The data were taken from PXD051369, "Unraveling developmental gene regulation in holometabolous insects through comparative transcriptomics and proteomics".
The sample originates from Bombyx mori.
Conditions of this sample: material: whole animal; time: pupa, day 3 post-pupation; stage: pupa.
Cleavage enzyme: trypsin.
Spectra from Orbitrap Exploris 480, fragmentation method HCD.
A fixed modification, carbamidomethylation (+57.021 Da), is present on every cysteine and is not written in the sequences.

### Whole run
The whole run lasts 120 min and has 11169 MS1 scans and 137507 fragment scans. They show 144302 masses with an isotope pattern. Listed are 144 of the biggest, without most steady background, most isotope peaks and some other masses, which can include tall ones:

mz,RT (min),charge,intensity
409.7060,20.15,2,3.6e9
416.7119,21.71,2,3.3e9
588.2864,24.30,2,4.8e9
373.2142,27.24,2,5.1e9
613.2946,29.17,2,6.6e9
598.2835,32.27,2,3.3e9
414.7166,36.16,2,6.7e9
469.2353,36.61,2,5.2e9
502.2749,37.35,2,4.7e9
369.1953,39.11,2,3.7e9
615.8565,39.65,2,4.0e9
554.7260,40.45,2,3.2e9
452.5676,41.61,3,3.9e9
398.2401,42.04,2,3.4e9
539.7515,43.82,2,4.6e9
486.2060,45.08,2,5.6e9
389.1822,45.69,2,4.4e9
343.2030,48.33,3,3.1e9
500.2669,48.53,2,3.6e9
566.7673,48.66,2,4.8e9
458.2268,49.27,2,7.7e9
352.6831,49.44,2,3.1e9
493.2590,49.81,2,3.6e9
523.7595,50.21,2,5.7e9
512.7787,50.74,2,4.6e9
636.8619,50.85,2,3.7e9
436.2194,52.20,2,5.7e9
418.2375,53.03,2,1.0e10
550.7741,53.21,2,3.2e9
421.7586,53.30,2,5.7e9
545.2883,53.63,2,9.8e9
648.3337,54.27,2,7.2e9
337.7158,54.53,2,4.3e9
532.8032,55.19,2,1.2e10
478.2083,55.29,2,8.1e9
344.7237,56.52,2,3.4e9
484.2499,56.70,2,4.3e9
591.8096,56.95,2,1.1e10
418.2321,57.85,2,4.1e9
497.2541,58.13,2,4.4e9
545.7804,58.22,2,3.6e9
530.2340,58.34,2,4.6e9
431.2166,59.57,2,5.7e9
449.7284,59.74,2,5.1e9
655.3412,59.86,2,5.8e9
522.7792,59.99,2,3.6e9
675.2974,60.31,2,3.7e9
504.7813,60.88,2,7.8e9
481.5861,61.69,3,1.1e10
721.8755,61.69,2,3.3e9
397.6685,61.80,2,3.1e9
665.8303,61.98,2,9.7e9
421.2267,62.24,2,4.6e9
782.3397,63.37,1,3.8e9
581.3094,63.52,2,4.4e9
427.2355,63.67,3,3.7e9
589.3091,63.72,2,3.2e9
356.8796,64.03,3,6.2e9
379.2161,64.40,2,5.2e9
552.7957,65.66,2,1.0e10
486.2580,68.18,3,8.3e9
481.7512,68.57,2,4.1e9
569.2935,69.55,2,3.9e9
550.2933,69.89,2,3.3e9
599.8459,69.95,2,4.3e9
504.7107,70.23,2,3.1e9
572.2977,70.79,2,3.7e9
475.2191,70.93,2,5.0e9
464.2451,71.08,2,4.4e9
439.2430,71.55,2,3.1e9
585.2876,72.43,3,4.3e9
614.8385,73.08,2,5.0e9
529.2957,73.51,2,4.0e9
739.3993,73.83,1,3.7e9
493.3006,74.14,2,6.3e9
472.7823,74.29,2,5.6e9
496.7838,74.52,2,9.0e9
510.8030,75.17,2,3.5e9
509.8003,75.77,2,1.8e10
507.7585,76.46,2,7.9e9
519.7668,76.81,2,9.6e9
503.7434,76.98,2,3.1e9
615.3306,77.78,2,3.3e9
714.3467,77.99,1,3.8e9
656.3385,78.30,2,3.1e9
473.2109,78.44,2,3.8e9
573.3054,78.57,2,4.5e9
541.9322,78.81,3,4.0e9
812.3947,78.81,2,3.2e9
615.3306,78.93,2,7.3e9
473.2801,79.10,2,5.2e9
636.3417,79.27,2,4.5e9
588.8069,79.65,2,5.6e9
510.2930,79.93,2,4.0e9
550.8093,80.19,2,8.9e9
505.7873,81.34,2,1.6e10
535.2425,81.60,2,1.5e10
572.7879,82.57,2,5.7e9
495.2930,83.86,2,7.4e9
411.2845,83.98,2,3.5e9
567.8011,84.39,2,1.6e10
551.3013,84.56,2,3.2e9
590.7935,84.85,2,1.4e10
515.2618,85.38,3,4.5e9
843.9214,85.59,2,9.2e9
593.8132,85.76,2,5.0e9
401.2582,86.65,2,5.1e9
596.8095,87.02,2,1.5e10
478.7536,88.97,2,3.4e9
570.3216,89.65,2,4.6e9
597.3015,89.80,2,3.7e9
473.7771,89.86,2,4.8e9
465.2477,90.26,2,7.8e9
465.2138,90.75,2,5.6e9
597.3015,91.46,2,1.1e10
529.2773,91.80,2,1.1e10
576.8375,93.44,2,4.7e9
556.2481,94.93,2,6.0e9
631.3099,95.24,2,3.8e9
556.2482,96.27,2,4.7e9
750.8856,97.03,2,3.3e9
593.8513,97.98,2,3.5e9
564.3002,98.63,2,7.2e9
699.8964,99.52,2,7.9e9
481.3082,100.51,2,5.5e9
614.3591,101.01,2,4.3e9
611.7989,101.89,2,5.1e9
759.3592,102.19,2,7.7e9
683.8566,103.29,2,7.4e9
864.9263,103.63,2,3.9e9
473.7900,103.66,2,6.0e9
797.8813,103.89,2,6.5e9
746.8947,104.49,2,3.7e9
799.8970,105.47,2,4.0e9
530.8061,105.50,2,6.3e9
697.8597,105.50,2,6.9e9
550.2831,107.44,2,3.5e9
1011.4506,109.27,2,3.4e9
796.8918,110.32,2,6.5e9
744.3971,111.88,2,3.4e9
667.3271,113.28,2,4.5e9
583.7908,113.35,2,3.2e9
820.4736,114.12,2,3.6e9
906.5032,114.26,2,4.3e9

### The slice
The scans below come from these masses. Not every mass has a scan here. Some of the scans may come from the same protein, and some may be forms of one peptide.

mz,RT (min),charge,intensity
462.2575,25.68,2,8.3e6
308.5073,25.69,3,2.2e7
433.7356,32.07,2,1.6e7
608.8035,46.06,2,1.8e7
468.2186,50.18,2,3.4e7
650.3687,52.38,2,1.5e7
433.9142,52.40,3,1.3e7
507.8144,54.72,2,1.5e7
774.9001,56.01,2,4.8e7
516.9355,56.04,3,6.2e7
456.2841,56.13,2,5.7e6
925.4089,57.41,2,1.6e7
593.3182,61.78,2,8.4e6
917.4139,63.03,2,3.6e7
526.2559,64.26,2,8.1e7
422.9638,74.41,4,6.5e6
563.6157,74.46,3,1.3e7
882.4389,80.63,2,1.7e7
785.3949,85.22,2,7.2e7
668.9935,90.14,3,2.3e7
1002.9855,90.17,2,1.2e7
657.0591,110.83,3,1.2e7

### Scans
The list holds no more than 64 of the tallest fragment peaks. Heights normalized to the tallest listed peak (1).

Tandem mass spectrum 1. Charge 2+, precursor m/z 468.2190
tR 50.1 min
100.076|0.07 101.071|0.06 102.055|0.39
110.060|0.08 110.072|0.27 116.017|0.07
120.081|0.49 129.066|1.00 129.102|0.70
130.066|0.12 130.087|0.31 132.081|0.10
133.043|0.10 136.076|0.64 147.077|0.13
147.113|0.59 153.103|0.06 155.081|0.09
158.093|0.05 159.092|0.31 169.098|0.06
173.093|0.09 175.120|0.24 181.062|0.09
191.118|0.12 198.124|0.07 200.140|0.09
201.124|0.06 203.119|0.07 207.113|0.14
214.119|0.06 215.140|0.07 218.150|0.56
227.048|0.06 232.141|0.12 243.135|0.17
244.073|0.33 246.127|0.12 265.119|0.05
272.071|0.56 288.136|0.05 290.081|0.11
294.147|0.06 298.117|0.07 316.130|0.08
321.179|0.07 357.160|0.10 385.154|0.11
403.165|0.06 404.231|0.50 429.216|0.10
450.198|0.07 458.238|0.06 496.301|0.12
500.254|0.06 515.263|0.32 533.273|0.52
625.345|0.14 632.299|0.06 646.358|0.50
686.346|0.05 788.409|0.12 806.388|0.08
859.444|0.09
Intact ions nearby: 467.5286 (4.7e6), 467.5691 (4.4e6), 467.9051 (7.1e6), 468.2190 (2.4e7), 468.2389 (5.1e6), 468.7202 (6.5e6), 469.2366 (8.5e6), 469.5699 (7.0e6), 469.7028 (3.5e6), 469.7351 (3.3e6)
Peak labels:
102.055  a1
129.102  y1-H2O
130.087  y1-NH3
133.043  imm. C(cam)
147.113  y1
159.092  imm. W
200.140  y2-H2O
201.124  y2-NH3
215.140  int(IE-CO)
218.150  y2
243.135  int(IE)
272.071  b2-H2O
288.136  int(EW-CO)
290.081  b2
298.117  int(EW-H2O)
316.130  int(EW)
385.154  b3-H2O
403.165  b3
404.231  y3
429.216  int(IEW)
500.254  int(IEWA)
515.263  y4-H2O
533.273  y4
646.358  y5
806.388  y6
Peptide call: ECIEWAK (confidence 0.99)
From: PCI domain-containing protein (101735320, A0A8R2G7Z2)
Likely also present: VNEAGAAYEALHR [z=3] - y1 175.120, b2 214.119, y4 496.301, y5 625.345, y6 788.409, y7 859.444

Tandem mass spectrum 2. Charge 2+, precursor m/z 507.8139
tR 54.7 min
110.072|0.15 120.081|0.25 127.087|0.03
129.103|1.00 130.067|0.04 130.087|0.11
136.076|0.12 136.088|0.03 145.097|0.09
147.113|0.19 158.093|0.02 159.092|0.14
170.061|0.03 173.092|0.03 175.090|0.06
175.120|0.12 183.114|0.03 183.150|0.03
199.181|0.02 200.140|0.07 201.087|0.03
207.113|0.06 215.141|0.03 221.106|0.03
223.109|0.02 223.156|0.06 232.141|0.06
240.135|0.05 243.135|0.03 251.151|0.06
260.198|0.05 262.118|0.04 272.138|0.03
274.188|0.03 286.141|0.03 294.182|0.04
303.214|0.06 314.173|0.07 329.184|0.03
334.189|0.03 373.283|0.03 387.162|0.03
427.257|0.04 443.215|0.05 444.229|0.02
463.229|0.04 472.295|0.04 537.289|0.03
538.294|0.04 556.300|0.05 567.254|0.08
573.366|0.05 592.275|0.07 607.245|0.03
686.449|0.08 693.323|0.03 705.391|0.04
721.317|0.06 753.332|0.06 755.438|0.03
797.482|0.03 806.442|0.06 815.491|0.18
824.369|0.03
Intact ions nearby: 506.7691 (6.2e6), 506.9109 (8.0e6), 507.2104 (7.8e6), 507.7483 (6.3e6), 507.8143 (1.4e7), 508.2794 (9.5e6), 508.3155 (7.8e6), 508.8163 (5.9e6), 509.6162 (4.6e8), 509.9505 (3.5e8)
Peak labels:
129.103  y1-H2O
130.087  y1-NH3
147.113  y1
183.114  b2-NH3
200.140  b2
260.198  y2
314.173  int(ELA)
329.184  b3
373.283  y3
427.257  int(LAEL)
443.215  int(ELAE)
472.295  y8++
573.366  y5
686.449  y6
755.438  b7
797.482  y7-H2O
815.491  y7
Peptide call: AKELAELIK (confidence 0.99)
From: PCI domain-containing protein (101735320, A0A8R2G7Z2)

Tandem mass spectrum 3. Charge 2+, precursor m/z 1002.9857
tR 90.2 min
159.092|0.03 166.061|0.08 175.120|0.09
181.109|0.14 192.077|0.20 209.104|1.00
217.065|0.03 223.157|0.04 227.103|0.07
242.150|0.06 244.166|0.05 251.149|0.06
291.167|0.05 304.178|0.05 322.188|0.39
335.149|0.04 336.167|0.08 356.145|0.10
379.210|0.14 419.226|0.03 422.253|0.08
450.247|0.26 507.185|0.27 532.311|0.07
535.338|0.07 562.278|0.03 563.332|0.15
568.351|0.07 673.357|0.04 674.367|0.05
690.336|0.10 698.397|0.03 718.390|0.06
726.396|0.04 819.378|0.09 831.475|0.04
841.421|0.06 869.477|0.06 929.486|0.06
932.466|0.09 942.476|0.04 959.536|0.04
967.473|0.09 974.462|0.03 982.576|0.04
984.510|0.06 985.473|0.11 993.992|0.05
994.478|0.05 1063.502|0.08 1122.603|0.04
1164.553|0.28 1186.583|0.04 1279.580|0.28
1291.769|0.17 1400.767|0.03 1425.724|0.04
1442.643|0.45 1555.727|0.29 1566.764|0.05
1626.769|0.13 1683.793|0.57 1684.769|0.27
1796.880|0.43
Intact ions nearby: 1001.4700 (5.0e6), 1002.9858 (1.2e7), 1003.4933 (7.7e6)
Peak labels:
175.120  y1
181.109  a2
209.104  b2
223.157  int(HL-CO)
242.150  int(LGA)
251.149  int(HL)
304.178  b3-H2O
322.188  b3
335.149  y2
379.210  b4
422.253  a5
450.247  b5
535.338  a6
562.278  y4
563.332  b6
690.336  y5
698.397  a7
726.396  b7
819.378  y6
841.421  b8
932.466  y7
942.476  b9
967.473  y16++
994.478  precursor-NH3++
1063.502  y8
1164.553  y9
1279.580  y10
1442.643  y11
1555.727  y12
1626.769  y13
1683.793  y14
1796.880  y15
Peptide call: AHLGALYDTMLEQNLCR (confidence 0.99)
From: PCI domain-containing protein (101735320, A0A8R2G7Z2)

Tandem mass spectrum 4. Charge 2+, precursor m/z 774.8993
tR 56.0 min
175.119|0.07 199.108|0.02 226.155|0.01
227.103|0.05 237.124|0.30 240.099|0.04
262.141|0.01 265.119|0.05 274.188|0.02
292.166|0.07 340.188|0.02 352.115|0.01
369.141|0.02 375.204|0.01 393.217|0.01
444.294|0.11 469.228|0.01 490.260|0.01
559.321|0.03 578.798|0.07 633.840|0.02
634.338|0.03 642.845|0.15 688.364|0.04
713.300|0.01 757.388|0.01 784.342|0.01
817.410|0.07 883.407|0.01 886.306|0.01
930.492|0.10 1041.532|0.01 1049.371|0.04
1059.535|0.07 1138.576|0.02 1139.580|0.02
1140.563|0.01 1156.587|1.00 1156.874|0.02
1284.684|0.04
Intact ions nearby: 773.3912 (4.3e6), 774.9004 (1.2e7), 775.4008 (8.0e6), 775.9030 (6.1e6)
Peak labels:
175.119  y1
199.108  int(PE-CO)
226.155  int(KP)
227.103  int(PE)
237.124  a2
265.119  b2
274.188  y2
292.166  int(YK)
340.188  int(PEL)
375.204  b3-H2O
393.217  b3
444.294  y4
469.228  int(PELE)
559.321  y5
578.798  y10++
633.840  y11-H2O++
634.338  y11-NH3++
642.845  y11++
688.364  y6
713.300  int(PELEED)
817.410  y7
930.492  y8
1041.532  y9-H2O
1059.535  y9
1138.576  y10-H2O
1139.580  y10-H2O isotope
1156.587  y10
1284.684  y11
Peptide call: TYKPELEEDAVVR (confidence 0.99)
From: PCI domain-containing protein (101735320, A0A8R2G7Z2)

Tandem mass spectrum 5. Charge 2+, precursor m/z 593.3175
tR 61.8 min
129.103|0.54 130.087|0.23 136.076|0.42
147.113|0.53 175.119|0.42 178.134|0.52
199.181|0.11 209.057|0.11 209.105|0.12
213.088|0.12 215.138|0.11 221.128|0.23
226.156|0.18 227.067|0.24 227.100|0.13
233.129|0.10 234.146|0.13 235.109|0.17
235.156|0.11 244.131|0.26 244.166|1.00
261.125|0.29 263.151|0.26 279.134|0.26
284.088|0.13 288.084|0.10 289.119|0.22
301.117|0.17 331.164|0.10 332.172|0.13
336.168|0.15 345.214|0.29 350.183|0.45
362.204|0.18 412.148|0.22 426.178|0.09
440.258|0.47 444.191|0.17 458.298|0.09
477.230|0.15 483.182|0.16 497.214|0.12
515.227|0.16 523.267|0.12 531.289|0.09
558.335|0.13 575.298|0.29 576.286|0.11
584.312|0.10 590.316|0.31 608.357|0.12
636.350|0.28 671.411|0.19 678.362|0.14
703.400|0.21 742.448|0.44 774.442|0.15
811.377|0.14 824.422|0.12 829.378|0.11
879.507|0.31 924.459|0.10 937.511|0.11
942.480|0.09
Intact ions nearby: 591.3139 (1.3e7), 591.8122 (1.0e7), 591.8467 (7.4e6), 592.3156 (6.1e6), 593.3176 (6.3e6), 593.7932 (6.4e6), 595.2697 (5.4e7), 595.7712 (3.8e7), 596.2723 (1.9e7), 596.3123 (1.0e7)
Peak labels:
129.103  y1-H2O
130.087  y1-NH3
136.076  imm. Y
147.113  y1
226.156  y2-H2O
244.166  y2
279.134  a2
289.119  b2-H2O
426.178  b3-H2O
440.258  y8++
444.191  b3
497.214  b4-H2O
515.227  b4
584.312  precursor-H2O++
671.411  y6
742.448  y7
811.377  b7-H2O
879.507  y8
924.459  b8-H2O
942.480  b8
Peptide call: [+42.0106]-TYHALSNLPK (confidence 0.85) or another sequence or form (confidence 0.15)
From: PCI domain-containing protein (101735320, A0A8R2G7Z2)

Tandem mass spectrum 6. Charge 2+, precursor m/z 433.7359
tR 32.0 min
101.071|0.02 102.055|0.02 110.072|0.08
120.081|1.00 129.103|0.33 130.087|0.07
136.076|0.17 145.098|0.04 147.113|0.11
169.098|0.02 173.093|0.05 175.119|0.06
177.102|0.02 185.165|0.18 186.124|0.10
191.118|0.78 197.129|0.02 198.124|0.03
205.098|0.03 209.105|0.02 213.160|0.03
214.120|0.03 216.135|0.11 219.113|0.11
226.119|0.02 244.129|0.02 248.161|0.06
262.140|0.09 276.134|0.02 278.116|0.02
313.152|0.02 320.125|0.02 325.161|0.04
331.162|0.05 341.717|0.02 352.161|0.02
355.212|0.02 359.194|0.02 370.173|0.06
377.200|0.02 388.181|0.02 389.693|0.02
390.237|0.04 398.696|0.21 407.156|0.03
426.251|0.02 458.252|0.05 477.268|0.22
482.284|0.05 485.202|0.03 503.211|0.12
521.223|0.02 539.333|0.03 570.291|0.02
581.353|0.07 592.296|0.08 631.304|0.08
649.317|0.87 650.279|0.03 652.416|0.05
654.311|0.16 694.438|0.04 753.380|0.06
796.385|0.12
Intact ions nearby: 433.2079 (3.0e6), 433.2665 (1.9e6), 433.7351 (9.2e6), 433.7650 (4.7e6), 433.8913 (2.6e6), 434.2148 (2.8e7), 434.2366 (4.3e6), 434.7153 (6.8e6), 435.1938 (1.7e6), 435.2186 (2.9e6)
Peak labels:
102.055  imm. E
129.103  y1-H2O
130.087  y1-NH3
136.076  imm. Y
147.113  y1
185.165  a2
213.160  b2
248.161  y2
359.194  y3-H2O
377.200  y3
654.311  y6
753.380  y7
Peptide call: IVGGYETK (confidence 0.90)
From: 37-kDa protease (100188968, B3Y578)

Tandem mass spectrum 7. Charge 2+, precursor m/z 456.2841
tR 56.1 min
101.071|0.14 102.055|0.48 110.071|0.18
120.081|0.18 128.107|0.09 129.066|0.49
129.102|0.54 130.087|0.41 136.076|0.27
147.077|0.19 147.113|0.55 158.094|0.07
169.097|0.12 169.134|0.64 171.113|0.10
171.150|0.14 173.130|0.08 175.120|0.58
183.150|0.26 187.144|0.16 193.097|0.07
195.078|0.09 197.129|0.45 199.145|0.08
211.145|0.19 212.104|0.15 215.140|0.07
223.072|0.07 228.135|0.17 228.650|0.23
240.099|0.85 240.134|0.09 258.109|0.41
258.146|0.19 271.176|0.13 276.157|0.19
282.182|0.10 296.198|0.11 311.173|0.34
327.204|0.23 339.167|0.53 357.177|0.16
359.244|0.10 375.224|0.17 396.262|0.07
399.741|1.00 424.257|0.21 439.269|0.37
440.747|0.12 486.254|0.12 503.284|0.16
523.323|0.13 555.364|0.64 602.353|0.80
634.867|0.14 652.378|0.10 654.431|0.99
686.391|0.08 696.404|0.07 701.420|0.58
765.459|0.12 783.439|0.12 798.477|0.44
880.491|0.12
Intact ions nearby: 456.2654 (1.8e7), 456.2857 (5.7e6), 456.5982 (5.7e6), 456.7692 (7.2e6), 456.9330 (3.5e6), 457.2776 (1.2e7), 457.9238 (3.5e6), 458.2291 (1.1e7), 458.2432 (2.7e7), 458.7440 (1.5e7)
Peak labels:
101.071  imm. Q
102.055  imm. E
129.102  y1-H2O
130.087  y1-NH3
147.113  y1
183.150  a2
211.145  b2
258.146  y2-H2O
276.157  y2
296.198  int(PVV)
327.204  int(VVQ)
339.167  int(QVE-H2O)
357.177  int(QVE)
375.224  y3
399.741  y7++
424.257  int(PVVQ)
486.254  y4-NH3
503.284  y4
523.323  int(PVVQV)
602.353  y5
701.420  y6
765.459  b7
798.477  y7
Peptide call: LPVVQVEK (confidence 0.99)
From: PCI domain-containing protein (101735320, A0A8R2G7Z2)

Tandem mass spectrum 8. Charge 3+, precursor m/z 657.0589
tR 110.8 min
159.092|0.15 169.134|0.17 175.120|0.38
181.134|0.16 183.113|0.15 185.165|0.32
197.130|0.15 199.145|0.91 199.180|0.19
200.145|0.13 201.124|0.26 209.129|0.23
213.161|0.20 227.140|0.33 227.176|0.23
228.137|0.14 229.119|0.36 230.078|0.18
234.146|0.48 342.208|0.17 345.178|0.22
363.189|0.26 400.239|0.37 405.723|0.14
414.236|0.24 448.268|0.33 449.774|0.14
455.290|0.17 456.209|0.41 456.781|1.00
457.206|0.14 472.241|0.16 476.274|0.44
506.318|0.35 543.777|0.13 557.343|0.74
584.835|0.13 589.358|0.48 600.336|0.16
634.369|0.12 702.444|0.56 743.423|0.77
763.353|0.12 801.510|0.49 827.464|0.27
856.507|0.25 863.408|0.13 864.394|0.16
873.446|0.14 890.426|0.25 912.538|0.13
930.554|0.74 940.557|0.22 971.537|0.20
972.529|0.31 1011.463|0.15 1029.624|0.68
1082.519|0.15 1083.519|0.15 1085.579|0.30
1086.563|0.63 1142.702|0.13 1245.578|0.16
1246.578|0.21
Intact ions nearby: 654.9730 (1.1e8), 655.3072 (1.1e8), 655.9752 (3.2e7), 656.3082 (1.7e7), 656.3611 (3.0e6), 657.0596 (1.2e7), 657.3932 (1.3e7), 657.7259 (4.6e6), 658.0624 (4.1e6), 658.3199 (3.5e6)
Peak labels:
234.146  y2
345.178  y3-H2O
363.189  y3
405.723  b7-NH3++
414.236  b7++
455.290  int(LLVE)
472.241  b4
476.274  y4
584.835  b10++
589.358  y5
600.336  b5
634.369  b11++
702.444  y6
801.510  y7
827.464  b7
912.538  y8-H2O
930.554  y8
940.557  b8
1029.624  y9
1142.702  y10
Peptide call: KLDDKNLLVEVLLLESK (confidence 0.99)
From: PCI domain-containing protein (101735320, A0A8R2G7Z2)

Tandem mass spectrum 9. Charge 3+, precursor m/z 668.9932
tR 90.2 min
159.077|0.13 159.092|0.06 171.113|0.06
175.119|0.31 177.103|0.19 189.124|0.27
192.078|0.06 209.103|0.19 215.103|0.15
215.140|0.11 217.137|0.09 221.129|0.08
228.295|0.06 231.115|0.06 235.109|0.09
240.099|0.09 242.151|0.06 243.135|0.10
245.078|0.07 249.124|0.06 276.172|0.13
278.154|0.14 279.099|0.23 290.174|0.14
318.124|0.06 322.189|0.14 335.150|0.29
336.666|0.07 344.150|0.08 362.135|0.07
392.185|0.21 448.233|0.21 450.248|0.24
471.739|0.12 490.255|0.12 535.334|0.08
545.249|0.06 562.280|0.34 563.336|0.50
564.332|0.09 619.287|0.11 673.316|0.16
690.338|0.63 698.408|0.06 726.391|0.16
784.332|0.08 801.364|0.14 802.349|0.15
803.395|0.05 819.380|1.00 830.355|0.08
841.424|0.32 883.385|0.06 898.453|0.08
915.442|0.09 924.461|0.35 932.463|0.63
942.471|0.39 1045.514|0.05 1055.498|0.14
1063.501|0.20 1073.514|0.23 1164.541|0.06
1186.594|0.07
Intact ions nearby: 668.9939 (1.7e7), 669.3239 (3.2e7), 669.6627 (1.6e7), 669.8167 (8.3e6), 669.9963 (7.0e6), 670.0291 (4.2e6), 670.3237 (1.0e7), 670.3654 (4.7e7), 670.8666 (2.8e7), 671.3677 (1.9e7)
The same neutral mass as scan 3, in a different charge state and at about the same time. Shared peaks include that scan's y1, y2, y4, y5, y6, y7, y8 and y9.
Peak labels:
171.113  int(LG)
175.119  y1
209.103  b2
215.140  int(LE-CO)
242.151  int(LGA)
243.135  int(LE)
279.099  int(YD)
318.124  y2-NH3
322.189  b3
335.150  y2
392.185  int(LYD)
448.233  y3
450.248  b5
471.739  b9++
535.334  a6
545.249  y4-NH3
562.280  y4
563.336  b6
673.316  y5-NH3
690.338  y5
726.391  b7
801.364  y6-H2O
802.349  y6-NH3
819.380  y6
841.424  b8
915.442  y7-NH3
924.461  b9-H2O
932.463  y7
942.471  b9
1045.514  a10
1055.498  b10-H2O
1063.501  y8
1073.514  b10
1164.541  y9
1186.594  b11
Peptide call: AHLGALYDTMLEQNLCR (confidence 0.99)
From: PCI domain-containing protein (101735320, A0A8R2G7Z2)

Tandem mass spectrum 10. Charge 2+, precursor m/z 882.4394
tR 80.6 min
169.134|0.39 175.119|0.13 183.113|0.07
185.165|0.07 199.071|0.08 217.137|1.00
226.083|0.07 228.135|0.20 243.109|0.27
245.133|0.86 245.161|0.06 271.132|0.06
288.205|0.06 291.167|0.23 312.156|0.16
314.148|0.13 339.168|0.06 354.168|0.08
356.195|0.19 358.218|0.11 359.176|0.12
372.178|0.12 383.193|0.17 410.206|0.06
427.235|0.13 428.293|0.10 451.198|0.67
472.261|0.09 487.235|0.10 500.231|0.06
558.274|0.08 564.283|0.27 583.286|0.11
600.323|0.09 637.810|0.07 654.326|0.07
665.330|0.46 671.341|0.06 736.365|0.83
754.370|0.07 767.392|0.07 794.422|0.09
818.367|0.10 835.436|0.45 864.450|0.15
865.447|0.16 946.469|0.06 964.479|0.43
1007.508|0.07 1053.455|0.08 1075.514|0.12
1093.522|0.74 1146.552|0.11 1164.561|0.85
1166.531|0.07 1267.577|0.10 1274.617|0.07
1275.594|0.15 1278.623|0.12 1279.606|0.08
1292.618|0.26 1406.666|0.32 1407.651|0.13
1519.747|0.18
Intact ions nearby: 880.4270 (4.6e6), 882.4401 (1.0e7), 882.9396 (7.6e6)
Peak labels:
217.137  a2
228.135  int(LN)
243.109  int(NQ)
245.133  b2
291.167  y3
314.148  int(NQA)
356.195  int(LNQ)
358.218  b3
359.176  int(MLN)
451.198  y4
472.261  b4
487.235  int(MLNQ)
564.283  y5
583.286  b5-NH3
600.323  b5
637.810  y12-H2O++
654.326  b6-NH3
665.330  y6
736.365  y7
835.436  y8
946.469  y9-H2O
964.479  y9
1075.514  y10-H2O
1093.522  y10
1146.552  y11-H2O
1164.561  y11
1274.617  y12-H2O
1275.594  y12-NH3
1292.618  y12
1406.666  y13
1519.747  y14
Peptide call: IMLNQAEEVATICGSK (confidence 0.99)
From: PCI domain-containing protein (101735320, A0A8R2G7Z2)

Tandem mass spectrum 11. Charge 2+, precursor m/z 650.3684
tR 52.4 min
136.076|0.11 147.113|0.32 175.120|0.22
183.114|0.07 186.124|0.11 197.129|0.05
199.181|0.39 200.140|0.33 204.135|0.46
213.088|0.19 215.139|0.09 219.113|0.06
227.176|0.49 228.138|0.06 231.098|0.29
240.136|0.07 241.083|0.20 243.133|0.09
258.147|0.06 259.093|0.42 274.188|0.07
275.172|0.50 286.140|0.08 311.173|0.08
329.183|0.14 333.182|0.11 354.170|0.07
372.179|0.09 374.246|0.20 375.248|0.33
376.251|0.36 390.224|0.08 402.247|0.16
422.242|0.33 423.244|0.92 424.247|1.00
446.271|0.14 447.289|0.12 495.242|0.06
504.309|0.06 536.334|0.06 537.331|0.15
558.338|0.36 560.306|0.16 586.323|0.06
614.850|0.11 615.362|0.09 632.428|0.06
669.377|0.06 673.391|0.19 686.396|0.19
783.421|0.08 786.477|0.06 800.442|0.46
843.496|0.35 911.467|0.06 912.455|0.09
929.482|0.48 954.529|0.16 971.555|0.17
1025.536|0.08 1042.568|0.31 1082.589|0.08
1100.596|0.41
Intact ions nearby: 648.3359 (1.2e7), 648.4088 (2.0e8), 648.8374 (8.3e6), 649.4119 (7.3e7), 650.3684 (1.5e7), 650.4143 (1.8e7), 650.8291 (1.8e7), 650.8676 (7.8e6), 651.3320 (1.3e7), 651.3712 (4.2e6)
Peak labels:
147.113  y1
183.114  b2-NH3
200.140  b2
258.147  y2-H2O
311.173  b3-H2O
329.183  b3
333.182  y3
560.306  y5
614.850  y11++
673.391  y6
786.477  y7
843.496  y8
954.529  y9-NH3
971.555  y9
1082.589  y10-H2O
1100.596  y10
Peptide call: AKEQGILNLGEK (confidence 0.98)
From: PCI domain-containing protein (101735320, A0A8R2G7Z2)

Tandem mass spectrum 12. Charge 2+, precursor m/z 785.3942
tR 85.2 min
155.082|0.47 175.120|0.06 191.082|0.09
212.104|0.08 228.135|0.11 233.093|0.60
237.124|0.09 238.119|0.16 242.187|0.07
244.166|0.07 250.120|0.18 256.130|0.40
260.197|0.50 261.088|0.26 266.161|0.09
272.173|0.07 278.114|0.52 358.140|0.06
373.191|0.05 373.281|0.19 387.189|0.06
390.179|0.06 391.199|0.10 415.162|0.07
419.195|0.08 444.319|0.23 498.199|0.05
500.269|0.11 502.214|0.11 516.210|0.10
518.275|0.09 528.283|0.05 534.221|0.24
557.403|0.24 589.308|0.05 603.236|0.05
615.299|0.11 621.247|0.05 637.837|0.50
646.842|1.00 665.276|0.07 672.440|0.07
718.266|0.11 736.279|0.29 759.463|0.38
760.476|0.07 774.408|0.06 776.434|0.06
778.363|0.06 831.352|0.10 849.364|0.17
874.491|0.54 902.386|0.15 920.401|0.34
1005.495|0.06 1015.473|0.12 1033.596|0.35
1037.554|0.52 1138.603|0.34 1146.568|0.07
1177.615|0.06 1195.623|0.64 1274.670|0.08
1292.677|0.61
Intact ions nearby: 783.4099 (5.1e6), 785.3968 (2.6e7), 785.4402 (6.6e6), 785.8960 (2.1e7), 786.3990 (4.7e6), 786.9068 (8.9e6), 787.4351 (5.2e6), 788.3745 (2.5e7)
Peak labels:
155.082  int(PG)
212.104  int(NP)
238.119  int(PGT-H2O)
242.187  y2-H2O
250.120  a2
256.130  int(PGT)
260.197  y2
261.088  b2-NH3
278.114  b2
358.140  b3-NH3
373.281  y3
387.189  int(SDIA)
415.162  b4-NH3
419.195  int(PGTY)
444.319  y4
516.210  b5-NH3
534.221  int(PGTYD)
557.403  y5
589.308  y11-H2O++
637.837  y12-H2O++
646.842  y12++
759.463  y7
874.491  y8
1037.554  y9
1138.603  y10
1177.615  y11-H2O
1195.623  y11
1274.670  y12-H2O
1292.677  y12
Peptide call: YNPGTYDSDIALLK (confidence 0.99)
From: 37-kDa protease (100188968, B3Y578)

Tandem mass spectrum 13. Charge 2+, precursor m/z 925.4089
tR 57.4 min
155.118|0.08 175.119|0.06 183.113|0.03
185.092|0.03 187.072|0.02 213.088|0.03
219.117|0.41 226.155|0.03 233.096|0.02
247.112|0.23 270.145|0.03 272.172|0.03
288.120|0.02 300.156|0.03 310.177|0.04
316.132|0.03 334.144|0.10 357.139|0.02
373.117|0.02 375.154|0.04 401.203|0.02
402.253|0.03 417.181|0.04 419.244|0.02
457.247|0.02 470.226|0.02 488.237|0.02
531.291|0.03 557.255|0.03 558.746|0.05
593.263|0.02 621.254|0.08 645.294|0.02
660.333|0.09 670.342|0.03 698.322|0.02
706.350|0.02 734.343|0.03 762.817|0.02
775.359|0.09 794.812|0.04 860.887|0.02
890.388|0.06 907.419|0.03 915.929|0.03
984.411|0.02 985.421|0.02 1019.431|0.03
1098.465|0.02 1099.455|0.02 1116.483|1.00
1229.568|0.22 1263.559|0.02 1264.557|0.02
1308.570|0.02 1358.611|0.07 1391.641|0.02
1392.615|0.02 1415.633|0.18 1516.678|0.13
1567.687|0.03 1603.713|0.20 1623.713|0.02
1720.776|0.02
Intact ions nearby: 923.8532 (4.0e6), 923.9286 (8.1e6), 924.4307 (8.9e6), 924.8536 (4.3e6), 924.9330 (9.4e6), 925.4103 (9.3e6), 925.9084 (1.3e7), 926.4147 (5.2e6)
Peak labels:
175.119  y1
183.113  b2-CH4SO
187.072  int(GE)
219.117  a2
247.112  b2
270.145  b3-CH4SO
288.120  int(TGE)
300.156  int(GEL)
316.132  b3-H2O
334.144  b3
375.154  int(STGE)
401.203  int(TGEL)
417.181  b4-H2O
531.291  y4
557.255  b6-CH4SO
558.746  y9++
593.263  a6
621.254  b6
660.333  y5
670.342  b7-CH4SO
706.350  a7
734.343  b7
775.359  y6
890.388  y7
1019.431  y8
1098.465  y9-H2O
1099.455  y9-NH3
1116.483  y9
1229.568  y10
1358.611  y11
1415.633  y12
1516.678  y13
1603.713  y14
Peptide call: M[+15.9949]VSTGELPEDDEENIR (confidence 0.99)
From: PCI domain-containing protein (101735320, A0A8R2G7Z2)

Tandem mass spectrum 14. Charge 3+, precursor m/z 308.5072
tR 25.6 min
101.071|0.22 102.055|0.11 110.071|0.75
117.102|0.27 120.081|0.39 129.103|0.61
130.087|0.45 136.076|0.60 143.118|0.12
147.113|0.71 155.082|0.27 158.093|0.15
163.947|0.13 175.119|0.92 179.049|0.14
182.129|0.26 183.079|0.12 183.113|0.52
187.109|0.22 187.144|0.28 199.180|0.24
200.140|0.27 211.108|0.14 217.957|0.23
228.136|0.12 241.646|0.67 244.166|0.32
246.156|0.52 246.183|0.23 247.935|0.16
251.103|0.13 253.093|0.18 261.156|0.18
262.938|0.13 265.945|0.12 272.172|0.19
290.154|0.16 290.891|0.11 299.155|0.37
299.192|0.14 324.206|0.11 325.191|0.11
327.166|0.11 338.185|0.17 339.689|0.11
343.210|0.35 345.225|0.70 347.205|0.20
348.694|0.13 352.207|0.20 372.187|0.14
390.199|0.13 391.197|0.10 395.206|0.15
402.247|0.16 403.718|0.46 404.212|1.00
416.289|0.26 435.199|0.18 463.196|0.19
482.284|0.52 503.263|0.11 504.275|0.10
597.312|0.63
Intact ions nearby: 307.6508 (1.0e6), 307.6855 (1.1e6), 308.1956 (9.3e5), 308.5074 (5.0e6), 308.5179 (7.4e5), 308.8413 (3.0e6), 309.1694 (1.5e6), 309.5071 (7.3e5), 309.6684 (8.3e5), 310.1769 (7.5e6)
Peak labels:
101.071  imm. Q
110.071  imm. H
158.093  y1-NH3
175.119  y1
200.140  a2
211.108  b2-NH3
228.136  b2
241.646  y4++
246.156  y2
253.093  int(DH)
290.154  y5-H2O++
345.225  y3
348.694  y6++
403.718  y7-H2O++
404.212  y7-NH3++
482.284  y4
597.312  y5
Peptide call: VQVDHVAR (confidence 0.99)
From: PCI domain-containing protein (101735320, A0A8R2G7Z2)

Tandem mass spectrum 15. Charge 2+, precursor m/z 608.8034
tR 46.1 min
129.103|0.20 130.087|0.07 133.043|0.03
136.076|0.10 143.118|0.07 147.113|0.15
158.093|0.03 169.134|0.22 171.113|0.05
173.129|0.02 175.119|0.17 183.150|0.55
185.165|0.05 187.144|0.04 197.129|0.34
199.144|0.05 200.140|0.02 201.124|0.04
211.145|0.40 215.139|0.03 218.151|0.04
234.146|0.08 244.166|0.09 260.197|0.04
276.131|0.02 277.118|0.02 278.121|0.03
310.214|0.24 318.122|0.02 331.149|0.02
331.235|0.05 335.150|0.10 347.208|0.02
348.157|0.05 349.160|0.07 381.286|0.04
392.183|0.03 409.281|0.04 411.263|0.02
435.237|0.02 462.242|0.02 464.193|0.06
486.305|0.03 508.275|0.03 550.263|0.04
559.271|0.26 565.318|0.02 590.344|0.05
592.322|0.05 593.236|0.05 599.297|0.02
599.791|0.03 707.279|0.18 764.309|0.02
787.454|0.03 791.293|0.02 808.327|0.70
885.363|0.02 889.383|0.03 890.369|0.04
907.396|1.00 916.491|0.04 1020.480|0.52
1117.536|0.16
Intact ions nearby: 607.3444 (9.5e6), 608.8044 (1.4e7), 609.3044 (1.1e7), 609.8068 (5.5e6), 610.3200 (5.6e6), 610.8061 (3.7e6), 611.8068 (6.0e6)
Peak labels:
133.043  imm. C(cam)
158.093  y1-NH3
169.134  a2
173.129  int(VT-CO)
175.119  y1
183.150  int(PI-CO)
197.129  b2
201.124  int(VT)
211.145  int(PI)
310.214  b3
318.122  y2-NH3
335.150  y2
381.286  a4
409.281  b4
411.263  int(PIVT)
464.193  y3
550.263  y9-H2O++
559.271  y9++
593.236  y4
707.279  y5
791.293  y6-NH3
808.327  y6
889.383  y7-H2O
890.369  y7-NH3
907.396  y7
1020.480  y8
1117.536  y9
Peptide call: VPIVTNEECR (confidence 0.99)
From: 37-kDa protease (100188968, B3Y578)

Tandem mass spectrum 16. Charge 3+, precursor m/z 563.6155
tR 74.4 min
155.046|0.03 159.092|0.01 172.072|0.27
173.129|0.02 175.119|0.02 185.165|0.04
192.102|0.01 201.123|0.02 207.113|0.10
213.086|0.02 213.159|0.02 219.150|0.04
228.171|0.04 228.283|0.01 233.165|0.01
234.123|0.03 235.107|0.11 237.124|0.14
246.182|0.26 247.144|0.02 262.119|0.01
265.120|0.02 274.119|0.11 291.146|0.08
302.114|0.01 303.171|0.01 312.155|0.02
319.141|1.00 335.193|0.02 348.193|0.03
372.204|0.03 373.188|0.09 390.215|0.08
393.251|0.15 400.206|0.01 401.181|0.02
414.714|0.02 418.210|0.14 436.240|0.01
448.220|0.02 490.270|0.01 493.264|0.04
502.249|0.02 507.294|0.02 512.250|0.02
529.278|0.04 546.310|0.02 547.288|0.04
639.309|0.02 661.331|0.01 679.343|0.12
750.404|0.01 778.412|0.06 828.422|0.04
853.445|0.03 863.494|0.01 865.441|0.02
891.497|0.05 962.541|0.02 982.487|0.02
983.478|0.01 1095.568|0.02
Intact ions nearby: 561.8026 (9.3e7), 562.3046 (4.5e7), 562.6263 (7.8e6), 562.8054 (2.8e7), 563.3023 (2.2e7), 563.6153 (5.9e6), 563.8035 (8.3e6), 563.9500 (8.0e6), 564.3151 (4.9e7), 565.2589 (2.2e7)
Peak labels:
237.124  a2
265.120  b2
502.249  y4
639.309  y5
853.445  y7
982.487  y8
1095.568  y9
Peptide call: TYETVLETIHHMSK (confidence 0.90)
From: PCI domain-containing protein (101735320, A0A8R2G7Z2)
Likely also present: YALVWGTSTK [z=2] - y3 335.193, b3 348.193, y5 493.264, y6 679.343, y7 778.412, y8 891.497, y9 962.541

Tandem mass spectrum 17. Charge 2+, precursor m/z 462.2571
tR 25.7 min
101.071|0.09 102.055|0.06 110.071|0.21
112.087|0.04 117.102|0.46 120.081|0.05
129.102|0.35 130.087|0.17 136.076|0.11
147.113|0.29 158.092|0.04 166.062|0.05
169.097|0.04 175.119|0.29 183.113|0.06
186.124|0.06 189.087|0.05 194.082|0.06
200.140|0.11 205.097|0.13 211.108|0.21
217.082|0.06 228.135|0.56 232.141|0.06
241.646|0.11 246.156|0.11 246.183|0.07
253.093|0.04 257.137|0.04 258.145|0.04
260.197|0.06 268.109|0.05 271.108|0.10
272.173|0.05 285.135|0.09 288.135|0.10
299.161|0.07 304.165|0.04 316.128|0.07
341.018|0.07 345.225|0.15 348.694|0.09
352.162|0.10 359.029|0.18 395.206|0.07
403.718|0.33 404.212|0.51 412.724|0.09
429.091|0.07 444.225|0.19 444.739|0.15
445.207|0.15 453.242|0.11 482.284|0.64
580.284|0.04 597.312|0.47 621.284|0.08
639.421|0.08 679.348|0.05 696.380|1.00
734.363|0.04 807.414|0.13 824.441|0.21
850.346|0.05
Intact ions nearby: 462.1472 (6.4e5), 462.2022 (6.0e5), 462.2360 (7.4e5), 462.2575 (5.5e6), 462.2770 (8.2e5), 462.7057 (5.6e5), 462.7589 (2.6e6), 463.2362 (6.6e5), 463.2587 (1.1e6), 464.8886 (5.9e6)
The same neutral mass as scan 14, at another charge and at about the same time. The peaks in common include that scan's b2, y1, y2, y3, y4, y4++, y5 and y6++.
Peak labels:
101.071  imm. Q
110.071  imm. H
112.087  imm. R-NH3
158.092  y1-NH3
175.119  y1
200.140  a2
211.108  b2-NH3
228.135  b2
241.646  y4++
246.156  y2
253.093  int(DH)
299.161  y5++
345.225  y3
348.694  y6++
352.162  int(VDH)
403.718  y7-H2O++
404.212  y7-NH3++
412.724  y7++
482.284  y4
580.284  y5-NH3
597.312  y5
679.348  y6-NH3
696.380  y6
807.414  y7-NH3
824.441  y7
Peptide call: VQVDHVAR (confidence 0.99)
From: PCI domain-containing protein (101735320, A0A8R2G7Z2)

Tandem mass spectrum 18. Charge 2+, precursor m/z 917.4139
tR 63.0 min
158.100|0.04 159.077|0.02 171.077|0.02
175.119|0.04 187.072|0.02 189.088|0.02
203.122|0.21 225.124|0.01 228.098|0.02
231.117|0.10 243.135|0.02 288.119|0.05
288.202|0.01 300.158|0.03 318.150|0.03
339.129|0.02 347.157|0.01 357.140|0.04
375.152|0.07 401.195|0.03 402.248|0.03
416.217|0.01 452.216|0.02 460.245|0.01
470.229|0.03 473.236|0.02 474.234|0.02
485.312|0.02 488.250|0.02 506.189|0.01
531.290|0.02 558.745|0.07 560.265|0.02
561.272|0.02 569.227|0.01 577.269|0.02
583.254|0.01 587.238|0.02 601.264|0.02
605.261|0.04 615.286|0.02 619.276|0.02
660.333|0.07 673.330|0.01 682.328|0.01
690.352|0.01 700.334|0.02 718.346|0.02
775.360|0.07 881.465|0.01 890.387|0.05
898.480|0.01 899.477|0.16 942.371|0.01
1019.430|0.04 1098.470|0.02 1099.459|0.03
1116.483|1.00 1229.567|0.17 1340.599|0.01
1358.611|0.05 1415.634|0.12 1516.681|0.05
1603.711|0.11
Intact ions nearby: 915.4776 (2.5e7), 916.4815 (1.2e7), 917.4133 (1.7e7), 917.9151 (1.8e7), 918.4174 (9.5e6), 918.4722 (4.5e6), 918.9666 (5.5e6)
Compared with scan 13, this peptide measures about 15.99 Da lighter. The peaks in common include scan 13's y8, y9, y9++, y10, y11, y12, y13 and y14. Shifted by that mass: that scan's b2 to 231.117, b3 to 318.150, b6 to 605.261, b7 to 718.346.
Peak labels:
159.077  int(TG)
171.077  int(ST-H2O)
175.119  y1
187.072  int(GE)
189.088  int(ST)
203.122  a2
225.124  int(EL-H2O)
231.117  b2
243.135  int(EL)
288.119  int(TGE)
288.202  y2
300.158  int(GEL)
318.150  b3
375.152  int(STGE)
402.248  y3
531.290  y4
558.745  y9++
577.269  a6
605.261  b6
615.286  y10++
660.333  y5
690.352  a7
700.334  b7-H2O
718.346  b7
775.360  y6
890.387  y7
1019.430  y8
1098.470  y9-H2O
1099.459  y9-NH3
1116.483  y9
1229.567  y10
1340.599  y11-H2O
1358.611  y11
1415.634  y12
1516.681  y13
1603.711  y14
Peptide call: MVSTGELPEDDEENIR (confidence 0.99)
From: PCI domain-containing protein (101735320, A0A8R2G7Z2)

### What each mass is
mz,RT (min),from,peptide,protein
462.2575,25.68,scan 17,VQVDHVAR,PCI domain-containing protein (A0A8R2G7Z2)
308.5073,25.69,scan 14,VQVDHVAR,PCI domain-containing protein (A0A8R2G7Z2)
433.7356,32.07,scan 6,IVGGYETK,37-kDa protease (B3Y578)
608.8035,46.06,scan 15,VPIVTNEECR,37-kDa protease (B3Y578)
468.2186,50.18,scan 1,ECIEWAK,PCI domain-containing protein (A0A8R2G7Z2)
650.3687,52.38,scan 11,AKEQGILNLGEK,PCI domain-containing protein (A0A8R2G7Z2)
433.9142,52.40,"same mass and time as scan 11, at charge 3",AKEQGILNLGEK,PCI domain-containing protein (A0A8R2G7Z2)
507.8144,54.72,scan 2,AKELAELIK,PCI domain-containing protein (A0A8R2G7Z2)
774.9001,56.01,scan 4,TYKPELEEDAVVR,PCI domain-containing protein (A0A8R2G7Z2)
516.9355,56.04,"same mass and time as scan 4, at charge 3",TYKPELEEDAVVR,PCI domain-containing protein (A0A8R2G7Z2)
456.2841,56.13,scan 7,LPVVQVEK,PCI domain-containing protein (A0A8R2G7Z2)
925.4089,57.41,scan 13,M[+15.9949]VSTGELPEDDEENIR,PCI domain-containing protein (A0A8R2G7Z2)
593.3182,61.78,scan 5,[+42.0106]-TYHALSNLPK,PCI domain-containing protein (A0A8R2G7Z2)
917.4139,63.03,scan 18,MVSTGELPEDDEENIR,PCI domain-containing protein (A0A8R2G7Z2)
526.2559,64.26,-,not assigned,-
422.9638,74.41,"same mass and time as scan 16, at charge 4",TYETVLETIHHMSK,PCI domain-containing protein (A0A8R2G7Z2)
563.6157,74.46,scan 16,TYETVLETIHHMSK,PCI domain-containing protein (A0A8R2G7Z2)
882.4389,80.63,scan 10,IMLNQAEEVATICGSK,PCI domain-containing protein (A0A8R2G7Z2)
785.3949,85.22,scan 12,YNPGTYDSDIALLK,37-kDa protease (B3Y578)
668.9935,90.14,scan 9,AHLGALYDTMLEQNLCR,PCI domain-containing protein (A0A8R2G7Z2)
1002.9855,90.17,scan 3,AHLGALYDTMLEQNLCR,PCI domain-containing protein (A0A8R2G7Z2)
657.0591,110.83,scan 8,KLDDKNLLVEVLLLESK,PCI domain-containing protein (A0A8R2G7Z2)

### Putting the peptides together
- Scans 1, 2, 3, 4, 5, 7, 8, 9, 10, 11, 13, 14, 16, 17 and 18: 12 peptides of PCI domain-containing protein (101735320, A0A8R2G7Z2). These scans cover residues 28-55, 62-70, 111-117, 158-184, 258-273, 307-336, 344-351, 355-362 and 395-408 of its 421 residues.
- Scans 6, 12 and 15: 3 peptides of 37-kDa protease (100188968, B3Y578). These scans cover residues 70-77, 151-164 and 236-245 of its 329 residues.